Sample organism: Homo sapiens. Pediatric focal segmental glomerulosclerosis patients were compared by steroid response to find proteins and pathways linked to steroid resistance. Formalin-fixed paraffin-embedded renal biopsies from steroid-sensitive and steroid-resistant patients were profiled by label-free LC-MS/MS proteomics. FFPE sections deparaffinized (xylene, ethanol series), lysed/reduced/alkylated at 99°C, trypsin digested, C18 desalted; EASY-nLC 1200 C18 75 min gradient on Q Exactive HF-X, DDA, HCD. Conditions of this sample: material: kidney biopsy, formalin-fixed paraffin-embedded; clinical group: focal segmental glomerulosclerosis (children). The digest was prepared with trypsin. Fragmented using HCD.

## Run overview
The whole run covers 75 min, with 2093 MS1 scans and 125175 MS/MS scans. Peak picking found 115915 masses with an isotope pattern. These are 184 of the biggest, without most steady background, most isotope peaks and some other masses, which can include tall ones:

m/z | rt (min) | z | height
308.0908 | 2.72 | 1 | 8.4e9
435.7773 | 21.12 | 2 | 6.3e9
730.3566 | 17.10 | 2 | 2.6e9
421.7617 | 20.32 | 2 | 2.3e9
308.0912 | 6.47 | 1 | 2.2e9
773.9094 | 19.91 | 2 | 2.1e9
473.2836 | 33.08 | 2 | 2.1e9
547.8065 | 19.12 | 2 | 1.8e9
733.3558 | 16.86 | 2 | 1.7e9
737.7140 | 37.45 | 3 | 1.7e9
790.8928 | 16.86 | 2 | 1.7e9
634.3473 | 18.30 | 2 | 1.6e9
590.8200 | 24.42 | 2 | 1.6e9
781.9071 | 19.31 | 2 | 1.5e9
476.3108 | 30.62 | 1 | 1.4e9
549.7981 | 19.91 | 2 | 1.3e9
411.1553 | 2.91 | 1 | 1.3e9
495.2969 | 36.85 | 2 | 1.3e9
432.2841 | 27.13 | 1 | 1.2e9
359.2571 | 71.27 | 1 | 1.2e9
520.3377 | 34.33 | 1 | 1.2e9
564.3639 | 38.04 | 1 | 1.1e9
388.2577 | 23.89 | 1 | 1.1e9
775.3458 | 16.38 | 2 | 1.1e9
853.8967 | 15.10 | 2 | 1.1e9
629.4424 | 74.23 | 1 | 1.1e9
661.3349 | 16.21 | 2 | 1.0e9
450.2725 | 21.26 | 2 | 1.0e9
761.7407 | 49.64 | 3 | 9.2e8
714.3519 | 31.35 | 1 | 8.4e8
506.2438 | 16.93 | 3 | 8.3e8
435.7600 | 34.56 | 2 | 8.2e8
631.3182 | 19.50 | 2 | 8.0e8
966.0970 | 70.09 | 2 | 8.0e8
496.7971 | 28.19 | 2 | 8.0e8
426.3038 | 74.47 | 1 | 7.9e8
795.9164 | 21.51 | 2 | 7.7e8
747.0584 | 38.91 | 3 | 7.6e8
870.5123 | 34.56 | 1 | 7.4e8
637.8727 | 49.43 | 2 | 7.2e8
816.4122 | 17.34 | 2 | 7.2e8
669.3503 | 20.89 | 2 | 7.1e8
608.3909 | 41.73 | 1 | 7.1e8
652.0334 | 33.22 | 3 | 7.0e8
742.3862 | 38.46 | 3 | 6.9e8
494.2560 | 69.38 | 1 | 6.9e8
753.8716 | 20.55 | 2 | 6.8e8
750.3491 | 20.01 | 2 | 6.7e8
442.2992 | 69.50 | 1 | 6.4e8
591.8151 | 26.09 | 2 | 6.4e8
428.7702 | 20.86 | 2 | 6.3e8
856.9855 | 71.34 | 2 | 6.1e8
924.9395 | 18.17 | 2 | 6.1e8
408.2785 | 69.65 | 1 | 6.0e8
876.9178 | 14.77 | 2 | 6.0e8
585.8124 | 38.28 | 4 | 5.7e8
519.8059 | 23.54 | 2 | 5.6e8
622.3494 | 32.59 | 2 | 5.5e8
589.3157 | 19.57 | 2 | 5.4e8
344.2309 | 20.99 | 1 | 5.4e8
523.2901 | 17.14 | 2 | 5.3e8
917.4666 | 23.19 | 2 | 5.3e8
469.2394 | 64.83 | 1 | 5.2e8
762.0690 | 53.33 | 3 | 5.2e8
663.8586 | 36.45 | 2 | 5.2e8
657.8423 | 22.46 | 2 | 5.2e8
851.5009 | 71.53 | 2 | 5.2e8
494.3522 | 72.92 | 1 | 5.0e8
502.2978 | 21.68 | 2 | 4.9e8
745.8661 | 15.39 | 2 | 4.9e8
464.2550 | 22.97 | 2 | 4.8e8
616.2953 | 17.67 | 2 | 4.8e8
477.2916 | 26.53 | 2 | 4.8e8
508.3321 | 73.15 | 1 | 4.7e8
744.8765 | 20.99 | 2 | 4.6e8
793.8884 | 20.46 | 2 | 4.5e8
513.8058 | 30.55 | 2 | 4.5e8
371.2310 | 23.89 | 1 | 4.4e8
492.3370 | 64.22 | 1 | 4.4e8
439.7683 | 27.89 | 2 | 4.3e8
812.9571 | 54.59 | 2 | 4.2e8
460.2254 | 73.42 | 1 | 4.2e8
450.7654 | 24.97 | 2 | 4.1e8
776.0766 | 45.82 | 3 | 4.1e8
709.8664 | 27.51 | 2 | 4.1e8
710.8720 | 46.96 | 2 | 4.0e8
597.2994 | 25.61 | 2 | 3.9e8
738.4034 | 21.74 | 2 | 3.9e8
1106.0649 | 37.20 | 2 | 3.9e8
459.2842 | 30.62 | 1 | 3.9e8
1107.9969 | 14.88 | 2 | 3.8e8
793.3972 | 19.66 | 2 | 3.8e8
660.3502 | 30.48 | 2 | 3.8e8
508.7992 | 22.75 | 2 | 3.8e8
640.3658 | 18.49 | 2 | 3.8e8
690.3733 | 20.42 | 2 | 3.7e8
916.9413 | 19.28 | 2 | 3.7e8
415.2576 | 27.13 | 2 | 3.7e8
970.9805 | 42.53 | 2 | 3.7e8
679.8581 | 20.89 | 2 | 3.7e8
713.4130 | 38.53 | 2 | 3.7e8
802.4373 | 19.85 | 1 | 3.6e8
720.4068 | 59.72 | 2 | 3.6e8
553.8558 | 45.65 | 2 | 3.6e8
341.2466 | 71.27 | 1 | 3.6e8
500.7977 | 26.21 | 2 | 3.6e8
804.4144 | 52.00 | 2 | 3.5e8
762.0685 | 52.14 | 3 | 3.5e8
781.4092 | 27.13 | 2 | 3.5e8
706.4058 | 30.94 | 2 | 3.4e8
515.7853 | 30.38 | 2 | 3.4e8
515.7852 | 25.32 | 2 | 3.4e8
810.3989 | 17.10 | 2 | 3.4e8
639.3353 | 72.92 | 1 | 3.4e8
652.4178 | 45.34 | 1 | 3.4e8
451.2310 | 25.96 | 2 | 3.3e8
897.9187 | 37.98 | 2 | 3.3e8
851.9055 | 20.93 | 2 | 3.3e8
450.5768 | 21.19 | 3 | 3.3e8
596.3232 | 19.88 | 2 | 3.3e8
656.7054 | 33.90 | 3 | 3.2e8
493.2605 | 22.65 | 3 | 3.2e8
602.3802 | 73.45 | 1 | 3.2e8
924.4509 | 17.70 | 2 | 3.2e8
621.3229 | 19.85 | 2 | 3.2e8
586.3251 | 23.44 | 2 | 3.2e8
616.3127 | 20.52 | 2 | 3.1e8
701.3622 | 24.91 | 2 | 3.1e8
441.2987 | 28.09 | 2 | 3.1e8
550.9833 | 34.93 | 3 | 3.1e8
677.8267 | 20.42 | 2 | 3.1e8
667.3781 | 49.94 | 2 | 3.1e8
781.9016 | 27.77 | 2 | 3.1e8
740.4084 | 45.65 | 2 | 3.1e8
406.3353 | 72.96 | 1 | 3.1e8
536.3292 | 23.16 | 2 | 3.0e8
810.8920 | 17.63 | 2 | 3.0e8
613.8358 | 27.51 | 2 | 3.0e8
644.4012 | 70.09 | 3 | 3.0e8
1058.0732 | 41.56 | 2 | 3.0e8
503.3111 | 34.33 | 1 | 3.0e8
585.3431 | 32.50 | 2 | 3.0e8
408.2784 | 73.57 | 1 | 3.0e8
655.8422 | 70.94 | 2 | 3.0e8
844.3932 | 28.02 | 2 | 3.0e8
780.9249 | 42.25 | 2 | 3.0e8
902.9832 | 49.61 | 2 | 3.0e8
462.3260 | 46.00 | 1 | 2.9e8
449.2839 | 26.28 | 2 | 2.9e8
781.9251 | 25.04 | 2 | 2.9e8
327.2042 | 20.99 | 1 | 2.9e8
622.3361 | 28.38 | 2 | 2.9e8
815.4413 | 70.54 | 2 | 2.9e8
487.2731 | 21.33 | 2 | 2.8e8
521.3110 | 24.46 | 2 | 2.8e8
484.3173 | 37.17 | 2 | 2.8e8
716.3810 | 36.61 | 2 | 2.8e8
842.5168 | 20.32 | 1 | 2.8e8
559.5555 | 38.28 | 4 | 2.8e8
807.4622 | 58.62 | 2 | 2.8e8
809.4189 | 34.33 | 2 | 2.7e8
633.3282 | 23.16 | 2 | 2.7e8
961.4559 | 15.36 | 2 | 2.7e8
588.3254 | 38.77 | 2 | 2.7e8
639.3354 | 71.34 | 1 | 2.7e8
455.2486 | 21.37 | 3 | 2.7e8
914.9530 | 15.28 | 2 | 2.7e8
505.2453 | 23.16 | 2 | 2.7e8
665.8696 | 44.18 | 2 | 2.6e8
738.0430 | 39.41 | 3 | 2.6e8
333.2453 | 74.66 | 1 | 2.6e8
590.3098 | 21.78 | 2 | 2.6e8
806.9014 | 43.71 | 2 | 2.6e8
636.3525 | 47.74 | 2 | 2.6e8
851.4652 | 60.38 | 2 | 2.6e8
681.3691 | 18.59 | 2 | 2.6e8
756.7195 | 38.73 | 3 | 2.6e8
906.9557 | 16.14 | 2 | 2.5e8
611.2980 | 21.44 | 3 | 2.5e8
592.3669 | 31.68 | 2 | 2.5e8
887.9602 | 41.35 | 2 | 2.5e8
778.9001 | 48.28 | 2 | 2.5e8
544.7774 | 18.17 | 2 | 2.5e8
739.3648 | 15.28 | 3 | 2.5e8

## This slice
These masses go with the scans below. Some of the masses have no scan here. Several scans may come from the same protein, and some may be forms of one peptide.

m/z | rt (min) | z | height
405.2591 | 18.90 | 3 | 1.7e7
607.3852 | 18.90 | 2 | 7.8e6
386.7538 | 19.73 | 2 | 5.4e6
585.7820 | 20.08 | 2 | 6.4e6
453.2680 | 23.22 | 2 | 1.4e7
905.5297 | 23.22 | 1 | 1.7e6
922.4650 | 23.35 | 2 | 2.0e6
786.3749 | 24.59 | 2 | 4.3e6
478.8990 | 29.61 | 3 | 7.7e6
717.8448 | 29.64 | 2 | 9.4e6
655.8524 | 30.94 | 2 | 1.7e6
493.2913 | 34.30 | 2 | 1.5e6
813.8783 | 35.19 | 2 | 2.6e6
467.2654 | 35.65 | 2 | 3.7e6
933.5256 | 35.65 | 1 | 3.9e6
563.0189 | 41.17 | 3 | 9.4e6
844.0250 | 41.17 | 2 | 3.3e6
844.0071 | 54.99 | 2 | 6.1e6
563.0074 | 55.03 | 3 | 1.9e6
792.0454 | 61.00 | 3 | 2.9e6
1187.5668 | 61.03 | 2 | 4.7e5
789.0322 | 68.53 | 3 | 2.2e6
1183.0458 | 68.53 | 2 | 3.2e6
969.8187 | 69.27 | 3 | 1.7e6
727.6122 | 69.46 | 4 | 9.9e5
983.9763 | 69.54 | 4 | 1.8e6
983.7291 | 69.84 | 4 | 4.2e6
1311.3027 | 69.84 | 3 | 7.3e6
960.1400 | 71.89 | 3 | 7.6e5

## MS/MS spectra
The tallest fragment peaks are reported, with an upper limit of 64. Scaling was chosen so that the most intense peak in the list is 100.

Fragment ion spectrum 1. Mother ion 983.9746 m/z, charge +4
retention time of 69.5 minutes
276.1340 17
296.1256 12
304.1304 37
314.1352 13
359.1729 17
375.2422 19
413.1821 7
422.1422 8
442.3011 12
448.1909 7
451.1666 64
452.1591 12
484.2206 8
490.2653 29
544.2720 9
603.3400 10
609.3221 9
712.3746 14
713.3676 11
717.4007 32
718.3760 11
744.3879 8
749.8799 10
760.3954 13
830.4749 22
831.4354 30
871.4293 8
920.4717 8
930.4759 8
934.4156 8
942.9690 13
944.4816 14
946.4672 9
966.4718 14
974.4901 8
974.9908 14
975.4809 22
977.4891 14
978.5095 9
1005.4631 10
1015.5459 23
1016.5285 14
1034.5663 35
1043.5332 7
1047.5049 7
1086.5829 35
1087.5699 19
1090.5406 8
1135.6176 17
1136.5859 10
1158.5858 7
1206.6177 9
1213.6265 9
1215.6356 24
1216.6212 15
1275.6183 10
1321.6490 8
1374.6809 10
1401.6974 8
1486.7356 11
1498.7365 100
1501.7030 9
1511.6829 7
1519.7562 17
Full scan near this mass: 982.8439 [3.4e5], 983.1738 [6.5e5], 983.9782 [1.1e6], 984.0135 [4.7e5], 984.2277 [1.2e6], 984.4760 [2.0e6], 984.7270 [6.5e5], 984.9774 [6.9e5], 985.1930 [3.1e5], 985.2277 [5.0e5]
Best match: ESPLSLYNEELVSM(ox)NVQGDYEPTDATGFININ(deam)SLR
Assignment confidence: high, 90%
Protein: Argininosuccinate synthase (ASS1, P00966)
Labelled peaks: b3-H2O = 296.1256 | b3 = 314.1352 | y3 = 375.2422 | internal VSM(ox)N = 448.1909 | y4 = 490.2653 | y5 = 603.3400 | b6-H2O = 609.3221 | y6 = 717.4007 | y14++ = 760.3954 | y7 = 830.4749 | y9 = 1034.5663 | y19-H2O++ = 1047.5049 | y10 = 1135.6176 | b11 = 1275.6183 | b12 = 1374.6809 | y14 = 1519.7562

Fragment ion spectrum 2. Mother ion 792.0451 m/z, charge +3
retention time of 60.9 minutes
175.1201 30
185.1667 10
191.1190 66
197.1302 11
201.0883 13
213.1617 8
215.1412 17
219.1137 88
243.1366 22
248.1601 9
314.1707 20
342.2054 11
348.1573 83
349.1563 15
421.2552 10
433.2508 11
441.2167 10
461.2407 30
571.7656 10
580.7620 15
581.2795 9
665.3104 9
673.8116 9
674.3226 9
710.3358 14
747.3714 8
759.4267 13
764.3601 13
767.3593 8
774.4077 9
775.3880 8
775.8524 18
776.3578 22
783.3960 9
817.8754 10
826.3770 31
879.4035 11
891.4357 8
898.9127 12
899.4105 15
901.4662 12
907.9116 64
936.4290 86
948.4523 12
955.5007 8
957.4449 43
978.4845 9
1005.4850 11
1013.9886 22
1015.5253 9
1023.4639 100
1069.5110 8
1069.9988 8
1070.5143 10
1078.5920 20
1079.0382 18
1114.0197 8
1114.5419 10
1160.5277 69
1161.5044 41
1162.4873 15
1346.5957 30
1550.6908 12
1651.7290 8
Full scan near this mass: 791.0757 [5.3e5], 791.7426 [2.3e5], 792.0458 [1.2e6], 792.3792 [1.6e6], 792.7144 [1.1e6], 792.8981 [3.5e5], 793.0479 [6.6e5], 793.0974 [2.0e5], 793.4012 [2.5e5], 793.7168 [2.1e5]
Best match: FAELVYTGFWHSPEC(cam)EFVR
Assignment confidence: very high, 99%
Protein: Argininosuccinate synthase (ASS1, P00966)
Labelled peaks: y1 = 175.1201 | internal LV-CO = 185.1667 | a2 = 191.1190 | internal AE = 201.0883 | internal LV = 213.1617 | internal EL-CO = 215.1412 | b2 = 219.1137 | internal EL = 243.1366 | internal AEL = 314.1707 | internal ELV = 342.2054 | b3 = 348.1573 | y3 = 421.2552 | b4 = 461.2407 | y9-H2O++ = 571.7656 | y9++ = 580.7620 | y10++ = 673.8116 | y5 = 710.3358 | y12++ = 775.8524 | y12++ M+1 = 776.3578 | y13-NH3++ = 817.8754 | y13++ = 826.3770 | y14-H2O++ = 898.9127 | y14-NH3++ = 899.4105 | y14++ = 907.9116 | y7 = 936.4290 | y15-H2O++ = 948.4523 | y15++ = 957.4449 | y16-NH3++ = 1005.4850 | y16++ = 1013.9886 | y8 = 1023.4639 | y17-H2O++ = 1069.5110 | y17-NH3++ = 1069.9988 | y18++ = 1114.0197 | y9 = 1160.5277 | y10 = 1346.5957 | y12 = 1550.6908 | y13 = 1651.7290

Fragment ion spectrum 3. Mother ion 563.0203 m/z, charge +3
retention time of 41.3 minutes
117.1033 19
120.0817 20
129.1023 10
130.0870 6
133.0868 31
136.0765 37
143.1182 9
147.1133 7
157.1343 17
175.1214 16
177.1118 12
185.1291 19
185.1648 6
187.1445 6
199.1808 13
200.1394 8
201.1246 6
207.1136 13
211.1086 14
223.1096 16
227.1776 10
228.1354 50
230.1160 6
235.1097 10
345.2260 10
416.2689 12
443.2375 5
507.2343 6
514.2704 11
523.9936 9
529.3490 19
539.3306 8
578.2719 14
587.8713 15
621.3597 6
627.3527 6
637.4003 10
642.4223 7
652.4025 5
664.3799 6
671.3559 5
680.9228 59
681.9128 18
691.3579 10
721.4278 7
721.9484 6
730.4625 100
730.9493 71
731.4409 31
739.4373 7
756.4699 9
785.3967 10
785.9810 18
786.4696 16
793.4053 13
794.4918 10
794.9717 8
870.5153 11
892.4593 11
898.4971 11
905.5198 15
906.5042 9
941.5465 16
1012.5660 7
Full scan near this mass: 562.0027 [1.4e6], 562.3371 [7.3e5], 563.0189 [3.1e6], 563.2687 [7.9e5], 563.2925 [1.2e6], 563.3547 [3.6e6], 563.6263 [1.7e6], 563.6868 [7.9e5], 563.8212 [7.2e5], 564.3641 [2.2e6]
Best match: VQVSVLK(me2)GQVYILGR
Assignment confidence: high, 85%
Protein: Argininosuccinate synthase (ASS1, P00966)
Labelled peaks: imm Y = 136.0765 | y1 = 175.1214 | a2 = 200.1394 | b2-NH3 = 211.1086 | b2 = 228.1354 | y3 = 345.2260 | y10++ = 587.8713 | y5 = 621.3597 | y11++ = 637.4003 | y12++ = 680.9228 | y13-NH3++ = 721.9484 | y13++ = 730.4625 | y14-NH3++ = 785.9810 | y14++ = 794.4918 | y8 = 905.5198

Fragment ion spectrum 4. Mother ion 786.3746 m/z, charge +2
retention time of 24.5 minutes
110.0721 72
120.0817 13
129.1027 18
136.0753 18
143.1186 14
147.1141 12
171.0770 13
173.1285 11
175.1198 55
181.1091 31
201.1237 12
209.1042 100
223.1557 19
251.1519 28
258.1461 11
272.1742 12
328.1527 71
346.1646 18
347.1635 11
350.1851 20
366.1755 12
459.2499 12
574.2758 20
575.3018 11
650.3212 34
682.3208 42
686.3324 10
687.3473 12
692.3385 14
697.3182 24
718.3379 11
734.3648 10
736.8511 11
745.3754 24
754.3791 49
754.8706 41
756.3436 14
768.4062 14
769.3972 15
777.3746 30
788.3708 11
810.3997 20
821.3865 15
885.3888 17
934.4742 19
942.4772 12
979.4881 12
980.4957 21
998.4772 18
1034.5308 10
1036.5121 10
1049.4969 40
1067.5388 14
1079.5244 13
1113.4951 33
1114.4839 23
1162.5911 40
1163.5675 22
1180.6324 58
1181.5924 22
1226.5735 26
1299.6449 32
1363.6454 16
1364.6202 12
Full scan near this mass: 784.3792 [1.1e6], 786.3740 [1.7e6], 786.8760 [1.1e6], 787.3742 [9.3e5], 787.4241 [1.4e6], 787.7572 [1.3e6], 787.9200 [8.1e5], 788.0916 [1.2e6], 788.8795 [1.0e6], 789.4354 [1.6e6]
Best match: HAHLDIEAFTM(ox)DR
Assignment confidence: very high, 99%
Protein: Argininosuccinate synthase (ASS1, P00966)
Labelled peaks: imm H = 110.0721 | imm F = 120.0817 | y1 = 175.1198 | a2 = 181.1091 | b2 = 209.1042 | internal HL-CO = 223.1557 | internal HL = 251.1519 | b3-H2O = 328.1527 | b3 = 346.1646 | b4 = 459.2499 | b5 = 574.2758 | y11-CH4SO++ = 650.3212 | y11++ = 682.3208 | b6 = 687.3473 | y6-CH4SO = 692.3385 | y6 = 756.3436 | prec-H2O++ = 777.3746 | y7-CH4SO = 821.3865 | y7 = 885.3888 | y8-CH4SO = 934.4742 | y8 = 998.4772 | b9 = 1034.5308 | y9-CH4SO = 1049.4969 | y9 = 1113.4951 | y10 = 1226.5735 | y11-CH4SO = 1299.6449 | y11 = 1363.6454

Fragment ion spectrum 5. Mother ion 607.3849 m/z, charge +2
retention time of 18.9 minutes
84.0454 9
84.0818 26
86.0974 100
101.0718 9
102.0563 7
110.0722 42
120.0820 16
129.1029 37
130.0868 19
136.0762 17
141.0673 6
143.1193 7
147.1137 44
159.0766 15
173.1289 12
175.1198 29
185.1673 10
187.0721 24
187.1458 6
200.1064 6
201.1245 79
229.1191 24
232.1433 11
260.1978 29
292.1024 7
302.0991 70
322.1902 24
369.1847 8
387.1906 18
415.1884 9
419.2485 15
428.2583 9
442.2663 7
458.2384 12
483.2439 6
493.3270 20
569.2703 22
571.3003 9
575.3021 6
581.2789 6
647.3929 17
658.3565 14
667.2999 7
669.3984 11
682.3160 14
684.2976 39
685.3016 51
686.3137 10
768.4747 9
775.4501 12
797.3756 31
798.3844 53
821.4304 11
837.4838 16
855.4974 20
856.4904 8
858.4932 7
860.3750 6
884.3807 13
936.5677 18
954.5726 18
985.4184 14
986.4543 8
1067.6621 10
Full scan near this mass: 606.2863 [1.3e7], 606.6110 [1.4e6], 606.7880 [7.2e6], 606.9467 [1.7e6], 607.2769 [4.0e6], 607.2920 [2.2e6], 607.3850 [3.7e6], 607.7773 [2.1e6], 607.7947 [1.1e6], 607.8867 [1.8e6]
Best match: VEGK(me2)VQVSVLK
Assignment confidence: high, 85%
Protein: Argininosuccinate synthase (ASS1, P00966)
Labelled peaks: imm E-H2O = 84.0454 | imm K-NH3 = 84.0818 | imm L/I = 86.0974 | imm Q = 101.0718 | imm E = 102.0563 | y1-H2O = 129.1029 | y1-NH3 = 130.0868 | y1 = 147.1137 | a2 = 201.1245 | b2 = 229.1191 | y2 = 260.1978 | b8-H2O++ = 419.2485 | b8++ = 428.2583 | b4 = 442.2663 | y9++ = 493.3270 | b6 = 669.3984 | b7 = 768.4747 | b8-H2O = 837.4838 | b8 = 855.4974 | b9-H2O = 936.5677 | b9 = 954.5726 | b10 = 1067.6621

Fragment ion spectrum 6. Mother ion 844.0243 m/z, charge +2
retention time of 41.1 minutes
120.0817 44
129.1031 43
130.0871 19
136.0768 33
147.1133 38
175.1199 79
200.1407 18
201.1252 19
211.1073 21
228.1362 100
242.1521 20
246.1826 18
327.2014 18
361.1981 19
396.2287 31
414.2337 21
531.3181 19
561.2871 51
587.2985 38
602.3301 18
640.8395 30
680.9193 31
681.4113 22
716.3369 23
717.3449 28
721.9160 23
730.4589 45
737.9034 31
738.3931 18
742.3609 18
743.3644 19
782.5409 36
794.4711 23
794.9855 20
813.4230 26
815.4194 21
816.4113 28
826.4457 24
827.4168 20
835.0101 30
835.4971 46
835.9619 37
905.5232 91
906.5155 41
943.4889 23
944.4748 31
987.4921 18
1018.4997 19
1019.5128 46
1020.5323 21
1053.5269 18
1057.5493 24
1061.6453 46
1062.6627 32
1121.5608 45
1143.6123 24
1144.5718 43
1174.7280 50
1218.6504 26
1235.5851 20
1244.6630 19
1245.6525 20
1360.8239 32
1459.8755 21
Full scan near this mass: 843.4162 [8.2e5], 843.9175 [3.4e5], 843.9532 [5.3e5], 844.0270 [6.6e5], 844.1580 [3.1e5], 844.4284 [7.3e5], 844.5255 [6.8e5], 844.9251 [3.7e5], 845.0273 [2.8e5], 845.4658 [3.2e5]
Same neutral mass as scan 3, at another charge and at about the same time. Shared peaks include that scan's b2, y1, y8, y12++ and y13++.
Best match: VQVSVLK(me2)GQVYILGR
Assignment confidence: high, 90%
Protein: Argininosuccinate synthase (ASS1, P00966)
Labelled peaks: imm Y = 136.0768 | y1 = 175.1199 | a2 = 200.1407 | b2-NH3 = 211.1073 | b2 = 228.1362 | b3 = 327.2014 | b4-H2O = 396.2287 | b4 = 414.2337 | y9++ = 531.3181 | y12++ = 680.9193 | y13++ = 730.4589 | y14++ = 794.4711 | prec-H2O++ = 835.0101 | prec-NH3++ = 835.4971 | y8 = 905.5232 | y9 = 1061.6453 | y10 = 1174.7280 | y12 = 1360.8239 | y13 = 1459.8755

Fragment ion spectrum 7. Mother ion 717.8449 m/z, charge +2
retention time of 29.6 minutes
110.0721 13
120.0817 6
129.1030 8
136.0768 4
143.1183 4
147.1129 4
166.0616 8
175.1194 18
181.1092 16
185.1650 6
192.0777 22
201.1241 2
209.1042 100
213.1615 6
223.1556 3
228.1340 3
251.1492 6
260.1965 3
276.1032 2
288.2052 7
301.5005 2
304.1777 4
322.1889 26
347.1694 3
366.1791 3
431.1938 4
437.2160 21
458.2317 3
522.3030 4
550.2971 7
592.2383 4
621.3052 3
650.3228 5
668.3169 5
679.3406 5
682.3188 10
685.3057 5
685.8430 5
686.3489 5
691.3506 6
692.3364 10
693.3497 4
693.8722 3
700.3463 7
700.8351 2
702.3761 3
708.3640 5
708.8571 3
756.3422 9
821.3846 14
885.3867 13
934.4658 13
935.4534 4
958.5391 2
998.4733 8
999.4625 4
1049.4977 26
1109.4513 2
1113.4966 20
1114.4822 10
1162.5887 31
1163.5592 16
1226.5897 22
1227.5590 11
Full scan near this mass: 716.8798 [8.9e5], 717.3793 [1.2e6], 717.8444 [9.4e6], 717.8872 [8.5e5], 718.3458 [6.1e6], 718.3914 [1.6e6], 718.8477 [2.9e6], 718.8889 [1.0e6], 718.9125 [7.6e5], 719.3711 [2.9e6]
Against scan 4, this peptide measures about 137.06 Da lighter. The peaks in common include that scan's y1, y6, y7, y8, y9, y10 and y11++. Shifted by that mass: that scan's b3 to 209.1042 (b2 here), b4 to 322.1889 (b3 here), b5 to 437.2160 (b4 here), b6 to 550.2971 (b5 here).
Best match: AHLDIEAFTM(ox)DR
Assignment confidence: very high, 99%
Protein: Argininosuccinate synthase (ASS1, P00966)
Labelled peaks: imm H = 110.0721 | imm F = 120.0817 | y1 = 175.1194 | a2 = 181.1092 | b2 = 209.1042 | internal HL-CO = 223.1556 | internal HL = 251.1492 | b3-H2O = 304.1777 | b3 = 322.1889 | internal HLD = 366.1791 | b4 = 437.2160 | a5 = 522.3030 | b5 = 550.2971 | y5-CH4SO = 621.3052 | y11-CH4SO++ = 650.3228 | b6 = 679.3406 | y11++ = 682.3188 | y5 = 685.3057 | prec-CH4SO++ = 685.8430 | prec-CH4SO++ M+1 = 686.3489 | y6-CH4SO = 692.3364 | y6 = 756.3422 | y7-CH4SO = 821.3846 | y7 = 885.3867 | y8-CH4SO = 934.4658 | y8 = 998.4733 | y9-CH4SO = 1049.4977 | y9 = 1113.4966 | y10 = 1226.5897

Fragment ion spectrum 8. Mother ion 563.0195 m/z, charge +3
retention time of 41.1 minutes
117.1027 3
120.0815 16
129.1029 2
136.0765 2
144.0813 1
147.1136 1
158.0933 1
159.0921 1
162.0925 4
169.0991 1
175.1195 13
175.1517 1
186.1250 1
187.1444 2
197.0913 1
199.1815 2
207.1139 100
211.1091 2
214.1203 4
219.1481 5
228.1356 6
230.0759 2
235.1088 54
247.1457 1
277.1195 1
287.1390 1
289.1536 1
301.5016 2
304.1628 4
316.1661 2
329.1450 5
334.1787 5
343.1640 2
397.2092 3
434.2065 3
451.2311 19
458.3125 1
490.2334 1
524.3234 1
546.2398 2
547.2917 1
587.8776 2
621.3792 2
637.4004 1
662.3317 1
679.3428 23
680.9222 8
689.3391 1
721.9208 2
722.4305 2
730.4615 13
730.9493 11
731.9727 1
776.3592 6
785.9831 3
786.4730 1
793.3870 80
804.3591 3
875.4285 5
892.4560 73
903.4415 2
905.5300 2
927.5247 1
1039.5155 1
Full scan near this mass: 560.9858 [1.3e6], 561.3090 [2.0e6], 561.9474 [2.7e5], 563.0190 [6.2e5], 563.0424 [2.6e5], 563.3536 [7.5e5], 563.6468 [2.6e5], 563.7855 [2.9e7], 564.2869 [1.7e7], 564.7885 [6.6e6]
Best match: VQVSVLK(me2)GQVYILGR
Assignment confidence: low, 40%
Protein: Argininosuccinate synthase (ASS1, P00966), if the peptide is right
Labelled peaks: imm Y = 136.0765 | y1-NH3 = 158.0933 | y1 = 175.1195 | b2-NH3 = 211.1091 | b2 = 228.1356 | b4-NH3 = 397.2092 | y4 = 458.3125 | y10++ = 587.8776 | y5 = 621.3792 | y11++ = 637.4004 | y12++ = 680.9222 | y13++ = 730.4615 | y14-NH3++ = 785.9831 | y8 = 905.5300

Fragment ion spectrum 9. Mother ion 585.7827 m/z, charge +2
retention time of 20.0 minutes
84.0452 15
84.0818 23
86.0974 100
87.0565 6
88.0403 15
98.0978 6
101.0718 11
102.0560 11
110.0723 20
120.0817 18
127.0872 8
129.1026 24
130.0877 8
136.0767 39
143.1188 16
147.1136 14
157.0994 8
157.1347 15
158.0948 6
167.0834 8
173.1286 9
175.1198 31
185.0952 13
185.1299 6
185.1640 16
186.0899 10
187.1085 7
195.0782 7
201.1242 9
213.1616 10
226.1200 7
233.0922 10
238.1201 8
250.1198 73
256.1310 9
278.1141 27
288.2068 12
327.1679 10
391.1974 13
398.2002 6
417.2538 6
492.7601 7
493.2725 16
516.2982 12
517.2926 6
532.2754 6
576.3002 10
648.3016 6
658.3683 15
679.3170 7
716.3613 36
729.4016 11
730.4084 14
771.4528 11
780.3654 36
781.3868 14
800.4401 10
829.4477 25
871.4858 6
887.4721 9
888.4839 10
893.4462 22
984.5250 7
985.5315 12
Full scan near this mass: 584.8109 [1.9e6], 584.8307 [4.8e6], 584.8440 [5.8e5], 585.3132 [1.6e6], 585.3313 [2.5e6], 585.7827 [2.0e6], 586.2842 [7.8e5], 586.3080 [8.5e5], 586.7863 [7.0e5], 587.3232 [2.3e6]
Best match: NYITM(ox)DELR
Assignment confidence: very high, 99%
Protein: Alpha-actinin-1 (ACTN1, P12814)
Labelled peaks: imm E-H2O = 84.0452 | imm L/I = 86.0974 | a1 = 87.0565 | imm D = 88.0403 | imm E = 102.0560 | imm Y = 136.0767 | y1-NH3 = 158.0948 | y1 = 175.1198 | a2 = 250.1198 | b2 = 278.1141 | y2 = 288.2068 | b3 = 391.1974 | y3 = 417.2538 | y4 = 532.2754 | y5 = 679.3170 | y6-CH4SO = 716.3613 | y6 = 780.3654 | y7-CH4SO = 829.4477 | y7 = 893.4462

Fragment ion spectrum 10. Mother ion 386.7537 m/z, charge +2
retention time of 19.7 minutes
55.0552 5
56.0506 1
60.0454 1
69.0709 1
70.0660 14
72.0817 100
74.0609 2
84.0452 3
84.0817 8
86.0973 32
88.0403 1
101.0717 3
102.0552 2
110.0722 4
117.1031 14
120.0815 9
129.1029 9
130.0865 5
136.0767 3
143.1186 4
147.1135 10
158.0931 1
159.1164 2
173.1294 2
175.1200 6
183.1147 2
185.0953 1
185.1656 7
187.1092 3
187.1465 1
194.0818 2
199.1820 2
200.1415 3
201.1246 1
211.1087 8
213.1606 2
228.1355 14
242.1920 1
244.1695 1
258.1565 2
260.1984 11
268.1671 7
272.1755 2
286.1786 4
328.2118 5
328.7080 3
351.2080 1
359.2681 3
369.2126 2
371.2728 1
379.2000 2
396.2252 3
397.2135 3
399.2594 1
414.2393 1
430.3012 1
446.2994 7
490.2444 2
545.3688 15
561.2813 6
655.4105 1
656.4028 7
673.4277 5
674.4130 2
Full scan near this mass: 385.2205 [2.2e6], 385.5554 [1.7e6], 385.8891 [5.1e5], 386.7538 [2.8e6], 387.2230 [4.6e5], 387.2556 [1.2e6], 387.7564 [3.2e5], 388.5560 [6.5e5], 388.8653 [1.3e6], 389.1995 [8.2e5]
Relative to scan 5, the neutral mass is about 441.26 Da lighter. The peaks in common include scan 5's y1 and y2. Shifted by that mass: scan 5's b6 to 228.1355 (b2 here), b8 to 414.2393 (b4 here).
Best match: VQVSVLK
Assignment confidence: very high, 99%
Protein: Argininosuccinate synthase (ASS1, P00966)
Labelled peaks: imm S = 60.0454 | imm V = 72.0817 | imm Q-NH3 = 84.0452 | imm K-NH3 = 84.0817 | imm L/I = 86.0973 | imm Q = 101.0717 | y1-H2O = 129.1029 | y1-NH3 = 130.0865 | y1 = 147.1135 | internal VL-CO = 185.1656 | internal VS = 187.1092 | a2 = 200.1415 | b2-NH3 = 211.1087 | internal VL = 213.1606 | b2 = 228.1355 | y2 = 260.1984 | internal VSV-H2O = 268.1671 | internal VSV = 286.1786 | y6-H2O++ = 328.2118 | y6-NH3++ = 328.7080 | y3 = 359.2681 | b4-H2O = 396.2252 | b4-NH3 = 397.2135 | internal VSVL = 399.2594 | b4 = 414.2393 | y4 = 446.2994 | y5 = 545.3688 | y6-NH3 = 656.4028 | y6 = 673.4277

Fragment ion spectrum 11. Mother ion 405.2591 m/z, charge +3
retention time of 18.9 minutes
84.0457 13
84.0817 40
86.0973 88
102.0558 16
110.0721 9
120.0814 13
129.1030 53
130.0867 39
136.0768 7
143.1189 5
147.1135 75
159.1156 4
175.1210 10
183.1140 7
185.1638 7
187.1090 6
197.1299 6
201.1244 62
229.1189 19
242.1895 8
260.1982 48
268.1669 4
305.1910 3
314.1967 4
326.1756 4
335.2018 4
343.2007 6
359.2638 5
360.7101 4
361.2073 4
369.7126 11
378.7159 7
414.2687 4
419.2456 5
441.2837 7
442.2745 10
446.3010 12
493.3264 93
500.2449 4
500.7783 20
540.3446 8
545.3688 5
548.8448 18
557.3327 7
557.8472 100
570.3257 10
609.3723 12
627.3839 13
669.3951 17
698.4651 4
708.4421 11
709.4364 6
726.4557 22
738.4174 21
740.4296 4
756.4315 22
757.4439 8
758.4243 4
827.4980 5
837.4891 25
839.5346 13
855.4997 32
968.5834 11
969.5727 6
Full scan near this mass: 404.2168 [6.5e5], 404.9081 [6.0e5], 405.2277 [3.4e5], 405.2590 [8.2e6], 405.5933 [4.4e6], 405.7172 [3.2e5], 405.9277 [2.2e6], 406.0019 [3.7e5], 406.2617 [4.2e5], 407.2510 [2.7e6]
The same neutral mass as scan 5, at another charge and at about the same time. Recurring here: that scan's b2, b6, b8, y1, y2 and y9++.
Best match: VEGK(me2)VQVSVLK
Assignment confidence: high, 85%
Protein: Argininosuccinate synthase (ASS1, P00966)
Labelled peaks: imm E-H2O = 84.0457 | imm K-NH3 = 84.0817 | imm L/I = 86.0973 | imm E = 102.0558 | y1-H2O = 129.1030 | y1-NH3 = 130.0867 | y1 = 147.1135 | internal VS = 187.1090 | a2 = 201.1244 | b2 = 229.1189 | y2-H2O = 242.1895 | y2 = 260.1982 | b6++ = 335.2018 | internal EGK(me2) = 343.2007 | y3 = 359.2638 | b8-H2O++ = 419.2456 | internal GK(me2)VQ = 441.2837 | y4 = 446.3010 | y9++ = 493.3264 | y5 = 545.3688 | y10-H2O++ = 548.8448 | y10++ = 557.8472 | b6 = 669.3951 | a8 = 827.4980 | b8-H2O = 837.4891 | b8 = 855.4997

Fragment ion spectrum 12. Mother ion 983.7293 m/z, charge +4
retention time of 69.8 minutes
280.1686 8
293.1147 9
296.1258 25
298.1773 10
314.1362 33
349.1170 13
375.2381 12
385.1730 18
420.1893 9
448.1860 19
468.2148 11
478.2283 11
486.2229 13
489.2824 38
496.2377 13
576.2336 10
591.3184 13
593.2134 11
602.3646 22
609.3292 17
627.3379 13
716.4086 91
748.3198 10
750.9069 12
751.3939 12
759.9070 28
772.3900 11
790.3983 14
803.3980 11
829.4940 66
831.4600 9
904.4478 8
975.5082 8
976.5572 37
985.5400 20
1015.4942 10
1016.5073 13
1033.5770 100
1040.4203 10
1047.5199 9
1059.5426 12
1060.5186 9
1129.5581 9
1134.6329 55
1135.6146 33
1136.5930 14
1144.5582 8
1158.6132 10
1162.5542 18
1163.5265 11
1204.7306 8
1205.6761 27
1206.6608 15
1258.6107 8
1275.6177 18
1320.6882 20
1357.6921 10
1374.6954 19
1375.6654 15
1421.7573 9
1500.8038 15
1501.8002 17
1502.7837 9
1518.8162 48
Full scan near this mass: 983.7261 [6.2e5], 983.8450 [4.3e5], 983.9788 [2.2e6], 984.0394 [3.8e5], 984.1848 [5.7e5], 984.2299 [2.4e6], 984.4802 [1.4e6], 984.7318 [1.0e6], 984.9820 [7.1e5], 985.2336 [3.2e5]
Relative to scan 1, this peptide measures about 0.98 Da lighter. Shared peaks include scan 1's b3, b11, b12 and y3. Shifted by that mass: that scan's y4 to 489.2824, y5 to 602.3646, y6 to 716.4086, y7 to 829.4940, y9 to 1033.5770.
Best match: ESPLSLYNEELVSM(ox)NVQGDYEPTDATGFININSLR
Assignment confidence: very high, 99%
Protein: Argininosuccinate synthase (ASS1, P00966)
Labelled peaks: internal SPL-H2O = 280.1686 | internal YE = 293.1147 | b3-H2O = 296.1258 | internal SPL = 298.1773 | b3 = 314.1362 | internal SM(ox)N = 349.1170 | y3 = 375.2381 | internal PTDA = 385.1730 | internal VSM(ox)N = 448.1860 | internal NEEL = 486.2229 | y4 = 489.2824 | b5-H2O = 496.2377 | y5 = 602.3646 | b6-H2O = 609.3292 | b6 = 627.3379 | y6 = 716.4086 | y14-H2O++ = 750.9069 | y14-NH3++ = 751.3939 | y14++ = 759.9070 | b7-H2O = 772.3900 | b7 = 790.3983 | y7 = 829.4940 | b8 = 904.4478 | y8 = 976.5572 | b9-H2O = 1015.4942 | y9 = 1033.5770 | y10 = 1134.6329 | y21++ = 1162.5542 | y11 = 1205.6761 | b11-NH3 = 1258.6107 | b11 = 1275.6177 | y12 = 1320.6882 | b12 = 1374.6954 | y13 = 1421.7573 | y14-H2O = 1500.8038 | y14-NH3 = 1501.8002 | y14 = 1518.8162

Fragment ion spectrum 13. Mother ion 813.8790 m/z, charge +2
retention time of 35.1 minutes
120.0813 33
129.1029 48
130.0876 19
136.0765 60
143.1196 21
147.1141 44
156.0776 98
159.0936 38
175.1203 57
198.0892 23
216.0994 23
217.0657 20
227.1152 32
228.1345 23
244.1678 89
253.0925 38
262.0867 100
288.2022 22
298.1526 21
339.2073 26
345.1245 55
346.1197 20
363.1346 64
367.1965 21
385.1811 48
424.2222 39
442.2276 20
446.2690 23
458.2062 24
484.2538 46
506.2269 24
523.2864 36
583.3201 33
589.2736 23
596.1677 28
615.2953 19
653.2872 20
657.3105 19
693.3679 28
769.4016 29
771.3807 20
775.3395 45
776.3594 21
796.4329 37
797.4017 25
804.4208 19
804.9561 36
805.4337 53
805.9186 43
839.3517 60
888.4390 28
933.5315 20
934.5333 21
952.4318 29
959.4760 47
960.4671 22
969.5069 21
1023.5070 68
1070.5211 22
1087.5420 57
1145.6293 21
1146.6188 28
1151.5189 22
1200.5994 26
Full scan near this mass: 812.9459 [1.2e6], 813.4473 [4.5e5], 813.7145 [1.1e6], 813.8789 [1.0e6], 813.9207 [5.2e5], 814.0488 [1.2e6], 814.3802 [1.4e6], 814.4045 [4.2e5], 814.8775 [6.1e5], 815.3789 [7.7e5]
Best match: M(ox)NTLQAIWMM(diox)DPK
Assignment confidence: low, 40%
Close rivals: M(ox)NTLQAIWM(diox)MDPK, very low, 35%; M(ox)NTLQAIW(diox)MMDPK, very low, 15%
The site of the modification is ambiguous.
Protein: Heat shock protein 75 kDa, mitochondrial (TRAP1, Q12931)
Labelled peaks (best match): y1-H2O = 129.1029 | y1-NH3 = 130.0876 | y1 = 147.1141 | imm W = 159.0936 | b2-CH4SO = 198.0892 | y2 = 244.1678 | b2 = 262.0867 | b3-H2O = 345.1245 | b3 = 363.1346 | b4-H2O = 458.2062 | b6-H2O = 657.3105 | b7-NH3 = 771.3807 | y6 = 839.3517 | y7 = 952.4318 | y9 = 1151.5189

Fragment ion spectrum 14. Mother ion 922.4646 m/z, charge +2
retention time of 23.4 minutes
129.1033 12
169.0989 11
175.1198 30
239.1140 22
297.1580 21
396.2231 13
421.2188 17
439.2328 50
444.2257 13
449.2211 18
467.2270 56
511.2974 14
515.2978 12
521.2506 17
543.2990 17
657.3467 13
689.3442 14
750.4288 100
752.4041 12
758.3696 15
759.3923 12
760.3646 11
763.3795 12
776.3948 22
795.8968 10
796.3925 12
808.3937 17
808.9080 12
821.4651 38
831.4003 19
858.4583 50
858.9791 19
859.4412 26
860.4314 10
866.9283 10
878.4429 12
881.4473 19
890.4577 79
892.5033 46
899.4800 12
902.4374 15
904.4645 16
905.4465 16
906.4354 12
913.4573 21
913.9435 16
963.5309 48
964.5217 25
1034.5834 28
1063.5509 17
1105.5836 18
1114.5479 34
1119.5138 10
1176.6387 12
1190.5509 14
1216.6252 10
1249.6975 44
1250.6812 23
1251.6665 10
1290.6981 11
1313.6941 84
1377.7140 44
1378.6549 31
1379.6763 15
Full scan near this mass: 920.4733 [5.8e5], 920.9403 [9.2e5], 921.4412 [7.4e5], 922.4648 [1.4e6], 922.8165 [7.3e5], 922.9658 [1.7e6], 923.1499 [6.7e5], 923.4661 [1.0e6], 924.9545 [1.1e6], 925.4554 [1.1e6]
Best match: LDTHPAM(ox)VTVLEM(ox)GAAR
Assignment confidence: high, 90%
Protein: Heat shock protein 75 kDa, mitochondrial (TRAP1, Q12931)
Labelled peaks: y1 = 175.1198 | a4 = 439.2328 | b4-H2O = 449.2211 | b4 = 467.2270 | y5 = 521.2506 | y13-CH4SO++ = 657.3467 | y13++ = 689.3442 | y7 = 763.3795 | y15++ = 808.3937 | prec-CH4SO++ = 890.4577 | prec-H2O++ = 913.4573 | prec-NH3++ = 913.9435 | y13-CH4SO = 1313.6941 | y13 = 1377.7140

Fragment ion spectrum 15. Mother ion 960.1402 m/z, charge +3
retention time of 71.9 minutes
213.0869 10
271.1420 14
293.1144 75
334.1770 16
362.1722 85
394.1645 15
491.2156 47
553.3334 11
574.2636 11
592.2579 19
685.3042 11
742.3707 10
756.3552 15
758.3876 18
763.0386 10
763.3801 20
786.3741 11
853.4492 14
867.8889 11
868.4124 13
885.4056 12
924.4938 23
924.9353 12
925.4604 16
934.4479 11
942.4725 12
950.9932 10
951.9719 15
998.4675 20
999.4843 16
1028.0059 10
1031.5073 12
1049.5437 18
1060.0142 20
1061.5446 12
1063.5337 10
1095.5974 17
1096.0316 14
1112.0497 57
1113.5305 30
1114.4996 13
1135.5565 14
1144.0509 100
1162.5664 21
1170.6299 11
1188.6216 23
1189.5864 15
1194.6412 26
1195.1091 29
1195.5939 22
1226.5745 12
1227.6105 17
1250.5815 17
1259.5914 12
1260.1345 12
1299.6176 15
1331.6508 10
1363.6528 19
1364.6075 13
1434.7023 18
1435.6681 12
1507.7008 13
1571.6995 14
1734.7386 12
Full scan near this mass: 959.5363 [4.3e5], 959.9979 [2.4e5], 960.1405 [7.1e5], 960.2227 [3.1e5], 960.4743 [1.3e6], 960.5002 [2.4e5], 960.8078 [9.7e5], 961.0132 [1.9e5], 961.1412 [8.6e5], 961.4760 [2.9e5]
Best match: (fo)-GIYETPAGTILYHAHLDIEAFTM(ox)DR
Assignment confidence: low, 40%
Protein: Argininosuccinate synthase (ASS1, P00966), if the peptide is right
Labelled peaks: a3 = 334.1770 | b3 = 362.1722 | internal YET = 394.1645 | b4 = 491.2156 | internal PAGTIL = 553.3334 | b5 = 592.2579 | y5 = 685.3042 | b14++ = 758.3876 | y13++ = 786.3741 | y14++ = 867.8889 | y8 = 998.4675 | b10 = 1031.5073 | y18++ = 1060.0142 | y20-NH3++ = 1135.5565 | y20++ = 1144.0509 | y10 = 1226.5745 | y22-NH3++ = 1250.5815 | y23-H2O++ = 1331.6508 | y11 = 1363.6528 | y13 = 1571.6995

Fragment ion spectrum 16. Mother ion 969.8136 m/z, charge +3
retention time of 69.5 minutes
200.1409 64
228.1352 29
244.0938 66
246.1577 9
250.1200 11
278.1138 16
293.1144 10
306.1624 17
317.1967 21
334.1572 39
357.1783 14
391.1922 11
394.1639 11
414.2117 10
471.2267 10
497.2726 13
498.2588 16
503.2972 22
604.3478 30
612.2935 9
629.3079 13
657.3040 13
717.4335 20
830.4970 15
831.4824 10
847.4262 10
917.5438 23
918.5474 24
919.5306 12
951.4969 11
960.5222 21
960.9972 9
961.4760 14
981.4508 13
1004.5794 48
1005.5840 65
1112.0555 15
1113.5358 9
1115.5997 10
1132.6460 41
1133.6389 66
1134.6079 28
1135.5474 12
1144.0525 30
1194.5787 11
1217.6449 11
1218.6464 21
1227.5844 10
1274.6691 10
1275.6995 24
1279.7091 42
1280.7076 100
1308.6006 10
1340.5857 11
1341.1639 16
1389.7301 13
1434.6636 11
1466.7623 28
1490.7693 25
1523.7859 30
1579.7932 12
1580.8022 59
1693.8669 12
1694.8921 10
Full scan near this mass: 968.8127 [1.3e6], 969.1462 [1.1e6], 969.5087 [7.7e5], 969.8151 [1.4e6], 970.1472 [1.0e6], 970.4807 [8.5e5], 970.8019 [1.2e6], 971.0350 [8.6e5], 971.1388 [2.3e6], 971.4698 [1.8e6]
Best match: (cam)-GIYETPAGTILYHAHLDIEAFTM(ox)DR
Assignment confidence: very low, 25%
Protein: Argininosuccinate synthase (ASS1, P00966), if the peptide is right
Labelled peaks: a2 = 200.1409 | b2 = 228.1352 | b3 = 391.1922 | y8-NH3 = 981.4508 | b20++ = 1112.0555 | y20-NH3++ = 1135.5474 | y20++ = 1144.0525 | y21++ = 1194.5787 | y12 = 1434.6636

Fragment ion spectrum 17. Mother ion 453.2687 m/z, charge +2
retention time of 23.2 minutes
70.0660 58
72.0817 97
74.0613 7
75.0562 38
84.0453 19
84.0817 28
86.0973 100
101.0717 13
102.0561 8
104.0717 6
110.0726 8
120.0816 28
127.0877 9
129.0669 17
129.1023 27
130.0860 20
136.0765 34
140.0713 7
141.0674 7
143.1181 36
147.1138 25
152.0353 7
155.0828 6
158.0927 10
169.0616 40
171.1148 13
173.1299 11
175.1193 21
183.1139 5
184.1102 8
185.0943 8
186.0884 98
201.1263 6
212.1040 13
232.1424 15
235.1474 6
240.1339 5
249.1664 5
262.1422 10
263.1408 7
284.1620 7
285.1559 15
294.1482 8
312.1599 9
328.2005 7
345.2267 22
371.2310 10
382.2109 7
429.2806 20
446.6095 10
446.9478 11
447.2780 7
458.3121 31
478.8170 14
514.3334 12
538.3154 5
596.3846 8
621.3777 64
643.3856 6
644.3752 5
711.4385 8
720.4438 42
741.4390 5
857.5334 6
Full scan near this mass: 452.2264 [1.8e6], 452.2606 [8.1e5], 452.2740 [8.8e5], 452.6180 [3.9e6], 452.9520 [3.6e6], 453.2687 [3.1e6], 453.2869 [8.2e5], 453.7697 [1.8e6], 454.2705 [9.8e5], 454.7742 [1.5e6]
Best match: GQVYILGR
Assignment confidence: very high, 99%
Protein: Argininosuccinate synthase (ASS1, P00966)
Labelled peaks: imm V = 72.0817 | imm Q-NH3 = 84.0453 | imm L/I = 86.0973 | imm Q = 101.0717 | imm Y = 136.0765 | internal LG-CO = 143.1181 | a2 = 158.0927 | b2-NH3 = 169.0616 | internal LG = 171.1148 | y1 = 175.1193 | b2 = 186.0884 | y2 = 232.1424 | internal VY-CO = 235.1474 | internal VY = 263.1408 | b3 = 285.1559 | y3-NH3 = 328.2005 | y3 = 345.2267 | y4 = 458.3121 | y5 = 621.3777 | y6 = 720.4438

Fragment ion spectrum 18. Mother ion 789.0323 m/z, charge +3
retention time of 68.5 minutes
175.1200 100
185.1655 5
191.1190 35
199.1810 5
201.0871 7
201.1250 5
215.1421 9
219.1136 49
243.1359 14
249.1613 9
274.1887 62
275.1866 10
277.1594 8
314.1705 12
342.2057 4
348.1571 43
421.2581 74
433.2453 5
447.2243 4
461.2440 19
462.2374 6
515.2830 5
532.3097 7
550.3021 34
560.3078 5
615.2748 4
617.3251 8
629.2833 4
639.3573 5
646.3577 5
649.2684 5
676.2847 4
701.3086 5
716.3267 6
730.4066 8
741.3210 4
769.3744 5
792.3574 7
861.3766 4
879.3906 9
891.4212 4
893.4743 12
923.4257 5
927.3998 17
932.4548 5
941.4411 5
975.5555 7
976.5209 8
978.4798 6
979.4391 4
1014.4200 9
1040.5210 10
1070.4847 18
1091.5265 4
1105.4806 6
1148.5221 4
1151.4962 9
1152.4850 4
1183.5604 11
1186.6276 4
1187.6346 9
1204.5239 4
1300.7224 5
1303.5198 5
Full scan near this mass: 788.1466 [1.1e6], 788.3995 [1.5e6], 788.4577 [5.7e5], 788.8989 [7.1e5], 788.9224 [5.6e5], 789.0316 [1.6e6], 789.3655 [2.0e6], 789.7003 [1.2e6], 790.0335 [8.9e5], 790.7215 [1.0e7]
Relative to scan 2, this peptide measures about 9.04 Da lighter. The peaks in common include that scan's b2, b3, b4, y1 and y3. Shifted by that mass: scan 2's y7 to 927.3998, y8 to 1014.4200, y9 to 1151.4962.
Best match: FAELVYTGFWHSPEC(triox)EFVR
Assignment confidence: high, 90%
Protein: Argininosuccinate synthase (ASS1, P00966)
Labelled peaks: y1 = 175.1200 | a2 = 191.1190 | internal AE = 201.0871 | internal EL-CO = 215.1421 | b2 = 219.1136 | internal EL = 243.1359 | y2 = 274.1887 | internal AEL = 314.1705 | internal ELV = 342.2057 | b3 = 348.1571 | y3 = 421.2581 | a4 = 433.2453 | b4 = 461.2440 | y4 = 550.3021 | b5 = 560.3078 | y17+++ = 716.3267 | y7 = 927.3998 | y8 = 1014.4200 | y9 = 1151.4962

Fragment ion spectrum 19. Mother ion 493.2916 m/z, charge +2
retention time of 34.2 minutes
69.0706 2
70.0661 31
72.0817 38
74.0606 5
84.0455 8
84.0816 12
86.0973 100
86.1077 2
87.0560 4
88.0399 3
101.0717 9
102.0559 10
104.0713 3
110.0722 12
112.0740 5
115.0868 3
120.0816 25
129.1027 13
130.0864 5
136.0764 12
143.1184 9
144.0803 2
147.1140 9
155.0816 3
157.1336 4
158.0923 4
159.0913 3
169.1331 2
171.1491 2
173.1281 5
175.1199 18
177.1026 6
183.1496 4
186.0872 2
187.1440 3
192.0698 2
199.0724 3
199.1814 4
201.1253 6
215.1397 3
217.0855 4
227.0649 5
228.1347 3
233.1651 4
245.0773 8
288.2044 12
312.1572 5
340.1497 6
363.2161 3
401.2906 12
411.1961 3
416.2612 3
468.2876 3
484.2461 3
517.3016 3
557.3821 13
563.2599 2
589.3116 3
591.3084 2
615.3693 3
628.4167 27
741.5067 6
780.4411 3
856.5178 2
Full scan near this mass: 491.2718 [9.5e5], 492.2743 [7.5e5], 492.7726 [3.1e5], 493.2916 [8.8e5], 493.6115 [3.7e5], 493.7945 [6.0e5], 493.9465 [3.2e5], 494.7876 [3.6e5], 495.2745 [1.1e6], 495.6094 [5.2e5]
Best match: EDIAK(fo)LLR
Assignment confidence: high, 90%
Protein: Heat shock protein 75 kDa, mitochondrial (TRAP1, Q12931)
Labelled peaks: imm E-H2O = 84.0455 | imm L/I = 86.0973 | imm D = 88.0399 | a1 = 102.0559 | y1-NH3 = 158.0923 | y1 = 175.1199 | a2 = 217.0855 | b2-H2O = 227.0649 | internal AK(fo) = 228.1347 | b2 = 245.0773 | y2 = 288.2044 | b3-H2O = 340.1497 | y3 = 401.2906 | b4-H2O = 411.1961 | y4 = 557.3821 | y5 = 628.4167 | y6 = 741.5067 | y7 = 856.5178

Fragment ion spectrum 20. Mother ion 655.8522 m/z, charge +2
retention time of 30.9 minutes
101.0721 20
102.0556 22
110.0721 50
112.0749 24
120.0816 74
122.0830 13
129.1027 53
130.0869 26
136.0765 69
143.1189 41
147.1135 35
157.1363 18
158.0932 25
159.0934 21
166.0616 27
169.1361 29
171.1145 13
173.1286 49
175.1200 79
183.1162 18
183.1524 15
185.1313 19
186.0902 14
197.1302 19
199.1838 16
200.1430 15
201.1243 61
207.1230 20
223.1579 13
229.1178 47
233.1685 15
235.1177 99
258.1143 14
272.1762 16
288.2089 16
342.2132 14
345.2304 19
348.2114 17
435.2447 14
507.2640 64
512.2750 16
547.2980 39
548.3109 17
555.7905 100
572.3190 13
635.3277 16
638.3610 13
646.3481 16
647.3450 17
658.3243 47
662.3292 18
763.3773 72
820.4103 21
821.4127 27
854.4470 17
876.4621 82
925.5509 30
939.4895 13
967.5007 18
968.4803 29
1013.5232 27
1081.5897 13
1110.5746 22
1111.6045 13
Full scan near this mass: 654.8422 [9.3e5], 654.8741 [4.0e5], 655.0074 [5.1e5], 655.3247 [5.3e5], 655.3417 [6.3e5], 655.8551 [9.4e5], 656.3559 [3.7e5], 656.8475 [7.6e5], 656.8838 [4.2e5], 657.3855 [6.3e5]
Best match: SLPHITDVSWR
Assignment confidence: very high, 99%
Protein: COMM domain-containing protein 3 (COMMD3, Q9UBI1)
Labelled peaks: imm H = 110.0721 | y1-NH3 = 158.0932 | imm W = 159.0934 | a2 = 173.1286 | y1 = 175.1200 | b2-H2O = 183.1162 | b2 = 201.1243 | y8++ = 507.2640 | y4 = 547.2980 | y9++ = 555.7905 | y5 = 662.3292 | y6 = 763.3773 | y7 = 876.4621 | y8 = 1013.5232 | y9 = 1110.5746

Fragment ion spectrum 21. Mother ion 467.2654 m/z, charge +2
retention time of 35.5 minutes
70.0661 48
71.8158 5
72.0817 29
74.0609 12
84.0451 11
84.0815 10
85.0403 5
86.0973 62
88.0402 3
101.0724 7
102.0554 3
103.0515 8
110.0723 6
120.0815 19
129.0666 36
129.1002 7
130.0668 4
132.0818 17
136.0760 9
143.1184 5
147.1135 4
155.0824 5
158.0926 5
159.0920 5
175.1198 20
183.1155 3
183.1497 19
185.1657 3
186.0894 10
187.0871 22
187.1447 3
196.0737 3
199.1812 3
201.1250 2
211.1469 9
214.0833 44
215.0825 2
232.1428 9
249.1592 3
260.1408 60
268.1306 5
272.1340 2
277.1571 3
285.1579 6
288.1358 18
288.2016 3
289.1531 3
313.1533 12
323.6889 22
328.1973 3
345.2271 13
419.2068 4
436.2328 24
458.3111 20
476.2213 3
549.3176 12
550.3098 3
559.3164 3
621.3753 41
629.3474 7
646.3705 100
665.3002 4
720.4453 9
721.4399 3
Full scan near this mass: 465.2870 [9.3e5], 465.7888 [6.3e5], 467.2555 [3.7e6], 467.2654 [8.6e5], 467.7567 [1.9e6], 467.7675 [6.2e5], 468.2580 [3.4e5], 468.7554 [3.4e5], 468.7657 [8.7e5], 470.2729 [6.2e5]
Relative to scan 17, the neutral mass is about 27.99 Da heavier. Shared peaks include scan 17's y1, y2, y3, y4, y5 and y6. Shifted by that mass: that scan's b2 to 214.0833, b3 to 313.1533.
Best match: (fo)-GQVYILGR
Assignment confidence: high, 90%
Protein: Argininosuccinate synthase (ASS1, P00966)
Labelled peaks: imm V = 72.0817 | imm Q-NH3 = 84.0451 | imm L/I = 86.0973 | imm Q = 101.0724 | imm Y = 136.0760 | y1-NH3 = 158.0926 | y1 = 175.1198 | a2 = 186.0894 | b2-H2O = 196.0737 | b2 = 214.0833 | y2 = 232.1428 | a3 = 285.1579 | b3 = 313.1533 | y3-NH3 = 328.1973 | y3 = 345.2271 | y4 = 458.3111 | b4 = 476.2213 | y5 = 621.3753 | y6 = 720.4453

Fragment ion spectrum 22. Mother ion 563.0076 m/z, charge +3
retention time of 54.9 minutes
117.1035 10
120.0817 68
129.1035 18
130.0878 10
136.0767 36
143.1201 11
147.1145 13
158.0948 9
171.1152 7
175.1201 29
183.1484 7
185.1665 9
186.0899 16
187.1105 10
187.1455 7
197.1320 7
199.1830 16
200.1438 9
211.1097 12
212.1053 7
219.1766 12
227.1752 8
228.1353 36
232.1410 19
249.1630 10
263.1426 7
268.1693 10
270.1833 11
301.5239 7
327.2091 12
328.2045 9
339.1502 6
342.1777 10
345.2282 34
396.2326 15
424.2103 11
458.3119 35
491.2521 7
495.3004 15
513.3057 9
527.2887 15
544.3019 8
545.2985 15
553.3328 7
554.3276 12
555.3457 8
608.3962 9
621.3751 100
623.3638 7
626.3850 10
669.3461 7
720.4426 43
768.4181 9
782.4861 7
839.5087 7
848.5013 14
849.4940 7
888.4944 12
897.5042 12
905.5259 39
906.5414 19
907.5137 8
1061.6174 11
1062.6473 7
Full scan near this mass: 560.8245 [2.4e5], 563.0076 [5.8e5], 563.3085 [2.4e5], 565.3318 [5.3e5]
Against scan 21, the neutral mass is about 753.48 Da heavier. Recurring here: scan 21's y1, y2, y3, y4, y5 and y6.
Best match: VQVSVLK(fo)GQVYILGR
Assignment confidence: high, 90%
Protein: Argininosuccinate synthase (ASS1, P00966)
Labelled peaks: imm Y = 136.0767 | internal LG-CO = 143.1201 | y1-NH3 = 158.0948 | internal LG = 171.1152 | y1 = 175.1201 | internal GQ = 186.0899 | internal VS = 187.1105 | internal IL-CO = 199.1830 | a2 = 200.1438 | b2-NH3 = 211.1097 | internal IL = 227.1752 | b2 = 228.1353 | y2 = 232.1410 | internal VY = 263.1426 | internal LK(fo) = 270.1833 | b3 = 327.2091 | y3-NH3 = 328.2045 | internal K(fo)GQ = 342.1777 | y3 = 345.2282 | b4-H2O = 396.2326 | y4 = 458.3119 | b5-H2O = 495.3004 | b5 = 513.3057 | y5 = 621.3751 | b6 = 626.3850 | y6 = 720.4426 | b7 = 782.4861 | b8 = 839.5087 | y7 = 848.5013 | y8-NH3 = 888.4944 | y8 = 905.5259 | y9 = 1061.6174

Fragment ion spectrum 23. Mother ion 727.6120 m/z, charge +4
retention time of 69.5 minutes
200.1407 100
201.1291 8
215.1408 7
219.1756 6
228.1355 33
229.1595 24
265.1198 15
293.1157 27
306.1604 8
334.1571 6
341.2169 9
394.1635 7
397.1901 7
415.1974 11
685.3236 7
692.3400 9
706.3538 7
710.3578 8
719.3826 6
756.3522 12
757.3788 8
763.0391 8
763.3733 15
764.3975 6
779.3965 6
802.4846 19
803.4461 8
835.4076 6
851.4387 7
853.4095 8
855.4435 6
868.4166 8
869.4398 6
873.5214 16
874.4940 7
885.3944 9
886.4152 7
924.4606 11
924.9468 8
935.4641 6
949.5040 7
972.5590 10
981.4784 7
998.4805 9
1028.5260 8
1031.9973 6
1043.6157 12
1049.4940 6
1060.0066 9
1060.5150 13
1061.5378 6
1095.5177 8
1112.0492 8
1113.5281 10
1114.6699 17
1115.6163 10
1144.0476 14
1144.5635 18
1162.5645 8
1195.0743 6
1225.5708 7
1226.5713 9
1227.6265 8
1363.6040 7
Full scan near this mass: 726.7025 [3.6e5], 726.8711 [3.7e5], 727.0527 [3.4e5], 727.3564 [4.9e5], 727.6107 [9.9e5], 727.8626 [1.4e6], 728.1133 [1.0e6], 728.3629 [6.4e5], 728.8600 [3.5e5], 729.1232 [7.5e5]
Best match: (cam)-GIYETPAGTILYHAHLDIEAFTM(ox)DR
Assignment confidence: very low, 30%
Protein: Argininosuccinate synthase (ASS1, P00966), if the peptide is right
Labelled peaks: a2 = 200.1407 | b2 = 228.1355 | y20+++ = 763.0391 | y20+++ M+1 = 763.3733 | y7 = 885.3944 | y8 = 998.4805 | y18++ = 1060.0066 | b10 = 1060.5150 | y19++ = 1095.5177 | b20++ = 1112.0492 | y20++ = 1144.0476 | y10-CH4SO = 1162.5645 | y10 = 1226.5713 | y11 = 1363.6040

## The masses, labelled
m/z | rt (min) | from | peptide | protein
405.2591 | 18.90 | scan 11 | VEGK(me2)VQVSVLK | ASS1
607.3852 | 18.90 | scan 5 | VEGK(me2)VQVSVLK | ASS1
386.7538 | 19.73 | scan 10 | VQVSVLK | ASS1
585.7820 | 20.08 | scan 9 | NYITM(ox)DELR | ACTN1
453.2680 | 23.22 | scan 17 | GQVYILGR | ASS1
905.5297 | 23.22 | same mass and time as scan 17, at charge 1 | GQVYILGR | ASS1
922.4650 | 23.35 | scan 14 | LDTHPAM(ox)VTVLEM(ox)GAAR | TRAP1
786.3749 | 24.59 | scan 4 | HAHLDIEAFTM(ox)DR | ASS1
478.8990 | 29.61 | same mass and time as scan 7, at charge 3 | AHLDIEAFTM(ox)DR | ASS1
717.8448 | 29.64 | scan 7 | AHLDIEAFTM(ox)DR | ASS1
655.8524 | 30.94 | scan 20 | SLPHITDVSWR | COMMD3
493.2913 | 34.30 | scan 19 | EDIAK(fo)LLR | TRAP1
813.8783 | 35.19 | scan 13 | M(ox)NTLQAIWMM(diox)DPK (site uncertain) | TRAP1
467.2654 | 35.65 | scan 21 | (fo)-GQVYILGR | ASS1
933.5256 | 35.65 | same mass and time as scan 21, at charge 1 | (fo)-GQVYILGR | ASS1
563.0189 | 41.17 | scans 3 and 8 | VQVSVLK(me2)GQVYILGR | ASS1
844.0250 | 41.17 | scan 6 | VQVSVLK(me2)GQVYILGR | ASS1
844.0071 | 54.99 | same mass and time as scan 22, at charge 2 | VQVSVLK(fo)GQVYILGR | ASS1
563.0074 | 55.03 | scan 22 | VQVSVLK(fo)GQVYILGR | ASS1
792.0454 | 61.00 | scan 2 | FAELVYTGFWHSPEC(cam)EFVR | ASS1
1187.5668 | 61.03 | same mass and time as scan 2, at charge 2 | FAELVYTGFWHSPEC(cam)EFVR | ASS1
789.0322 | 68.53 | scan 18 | FAELVYTGFWHSPEC(triox)EFVR | ASS1
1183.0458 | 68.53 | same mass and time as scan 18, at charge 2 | FAELVYTGFWHSPEC(triox)EFVR | ASS1
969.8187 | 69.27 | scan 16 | (cam)-GIYETPAGTILYHAHLDIEAFTM(ox)DR (only a guess) | ASS1, if the peptide is right
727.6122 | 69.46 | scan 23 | (cam)-GIYETPAGTILYHAHLDIEAFTM(ox)DR (only a guess) | ASS1, if the peptide is right
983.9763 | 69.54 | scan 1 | ESPLSLYNEELVSM(ox)NVQGDYEPTDATGFININ(deam)SLR | ASS1
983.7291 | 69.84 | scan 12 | ESPLSLYNEELVSM(ox)NVQGDYEPTDATGFININSLR | ASS1
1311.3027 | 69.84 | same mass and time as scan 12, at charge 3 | ESPLSLYNEELVSM(ox)NVQGDYEPTDATGFININSLR | ASS1
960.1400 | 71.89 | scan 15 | (fo)-GIYETPAGTILYHAHLDIEAFTM(ox)DR (only a guess) | ASS1, if the peptide is right

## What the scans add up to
- Scans 1, 2, 3, 4, 5, 6, 7, 10, 11, 12, 17, 18, 21 and 22: 8 peptides of Argininosuccinate synthase (ASS1, P00966). These scans cover residues 292-304, 317-335 and 345-398 of its 412 residues. Scans 8, 15, 16 and 23 may belong here too.
- Scans 13, 14 and 19: 3 peptides of Heat shock protein 75 kDa, mitochondrial (TRAP1, Q12931). These scans cover residues 292-304, 462-469 and 603-619 of its 704 residues.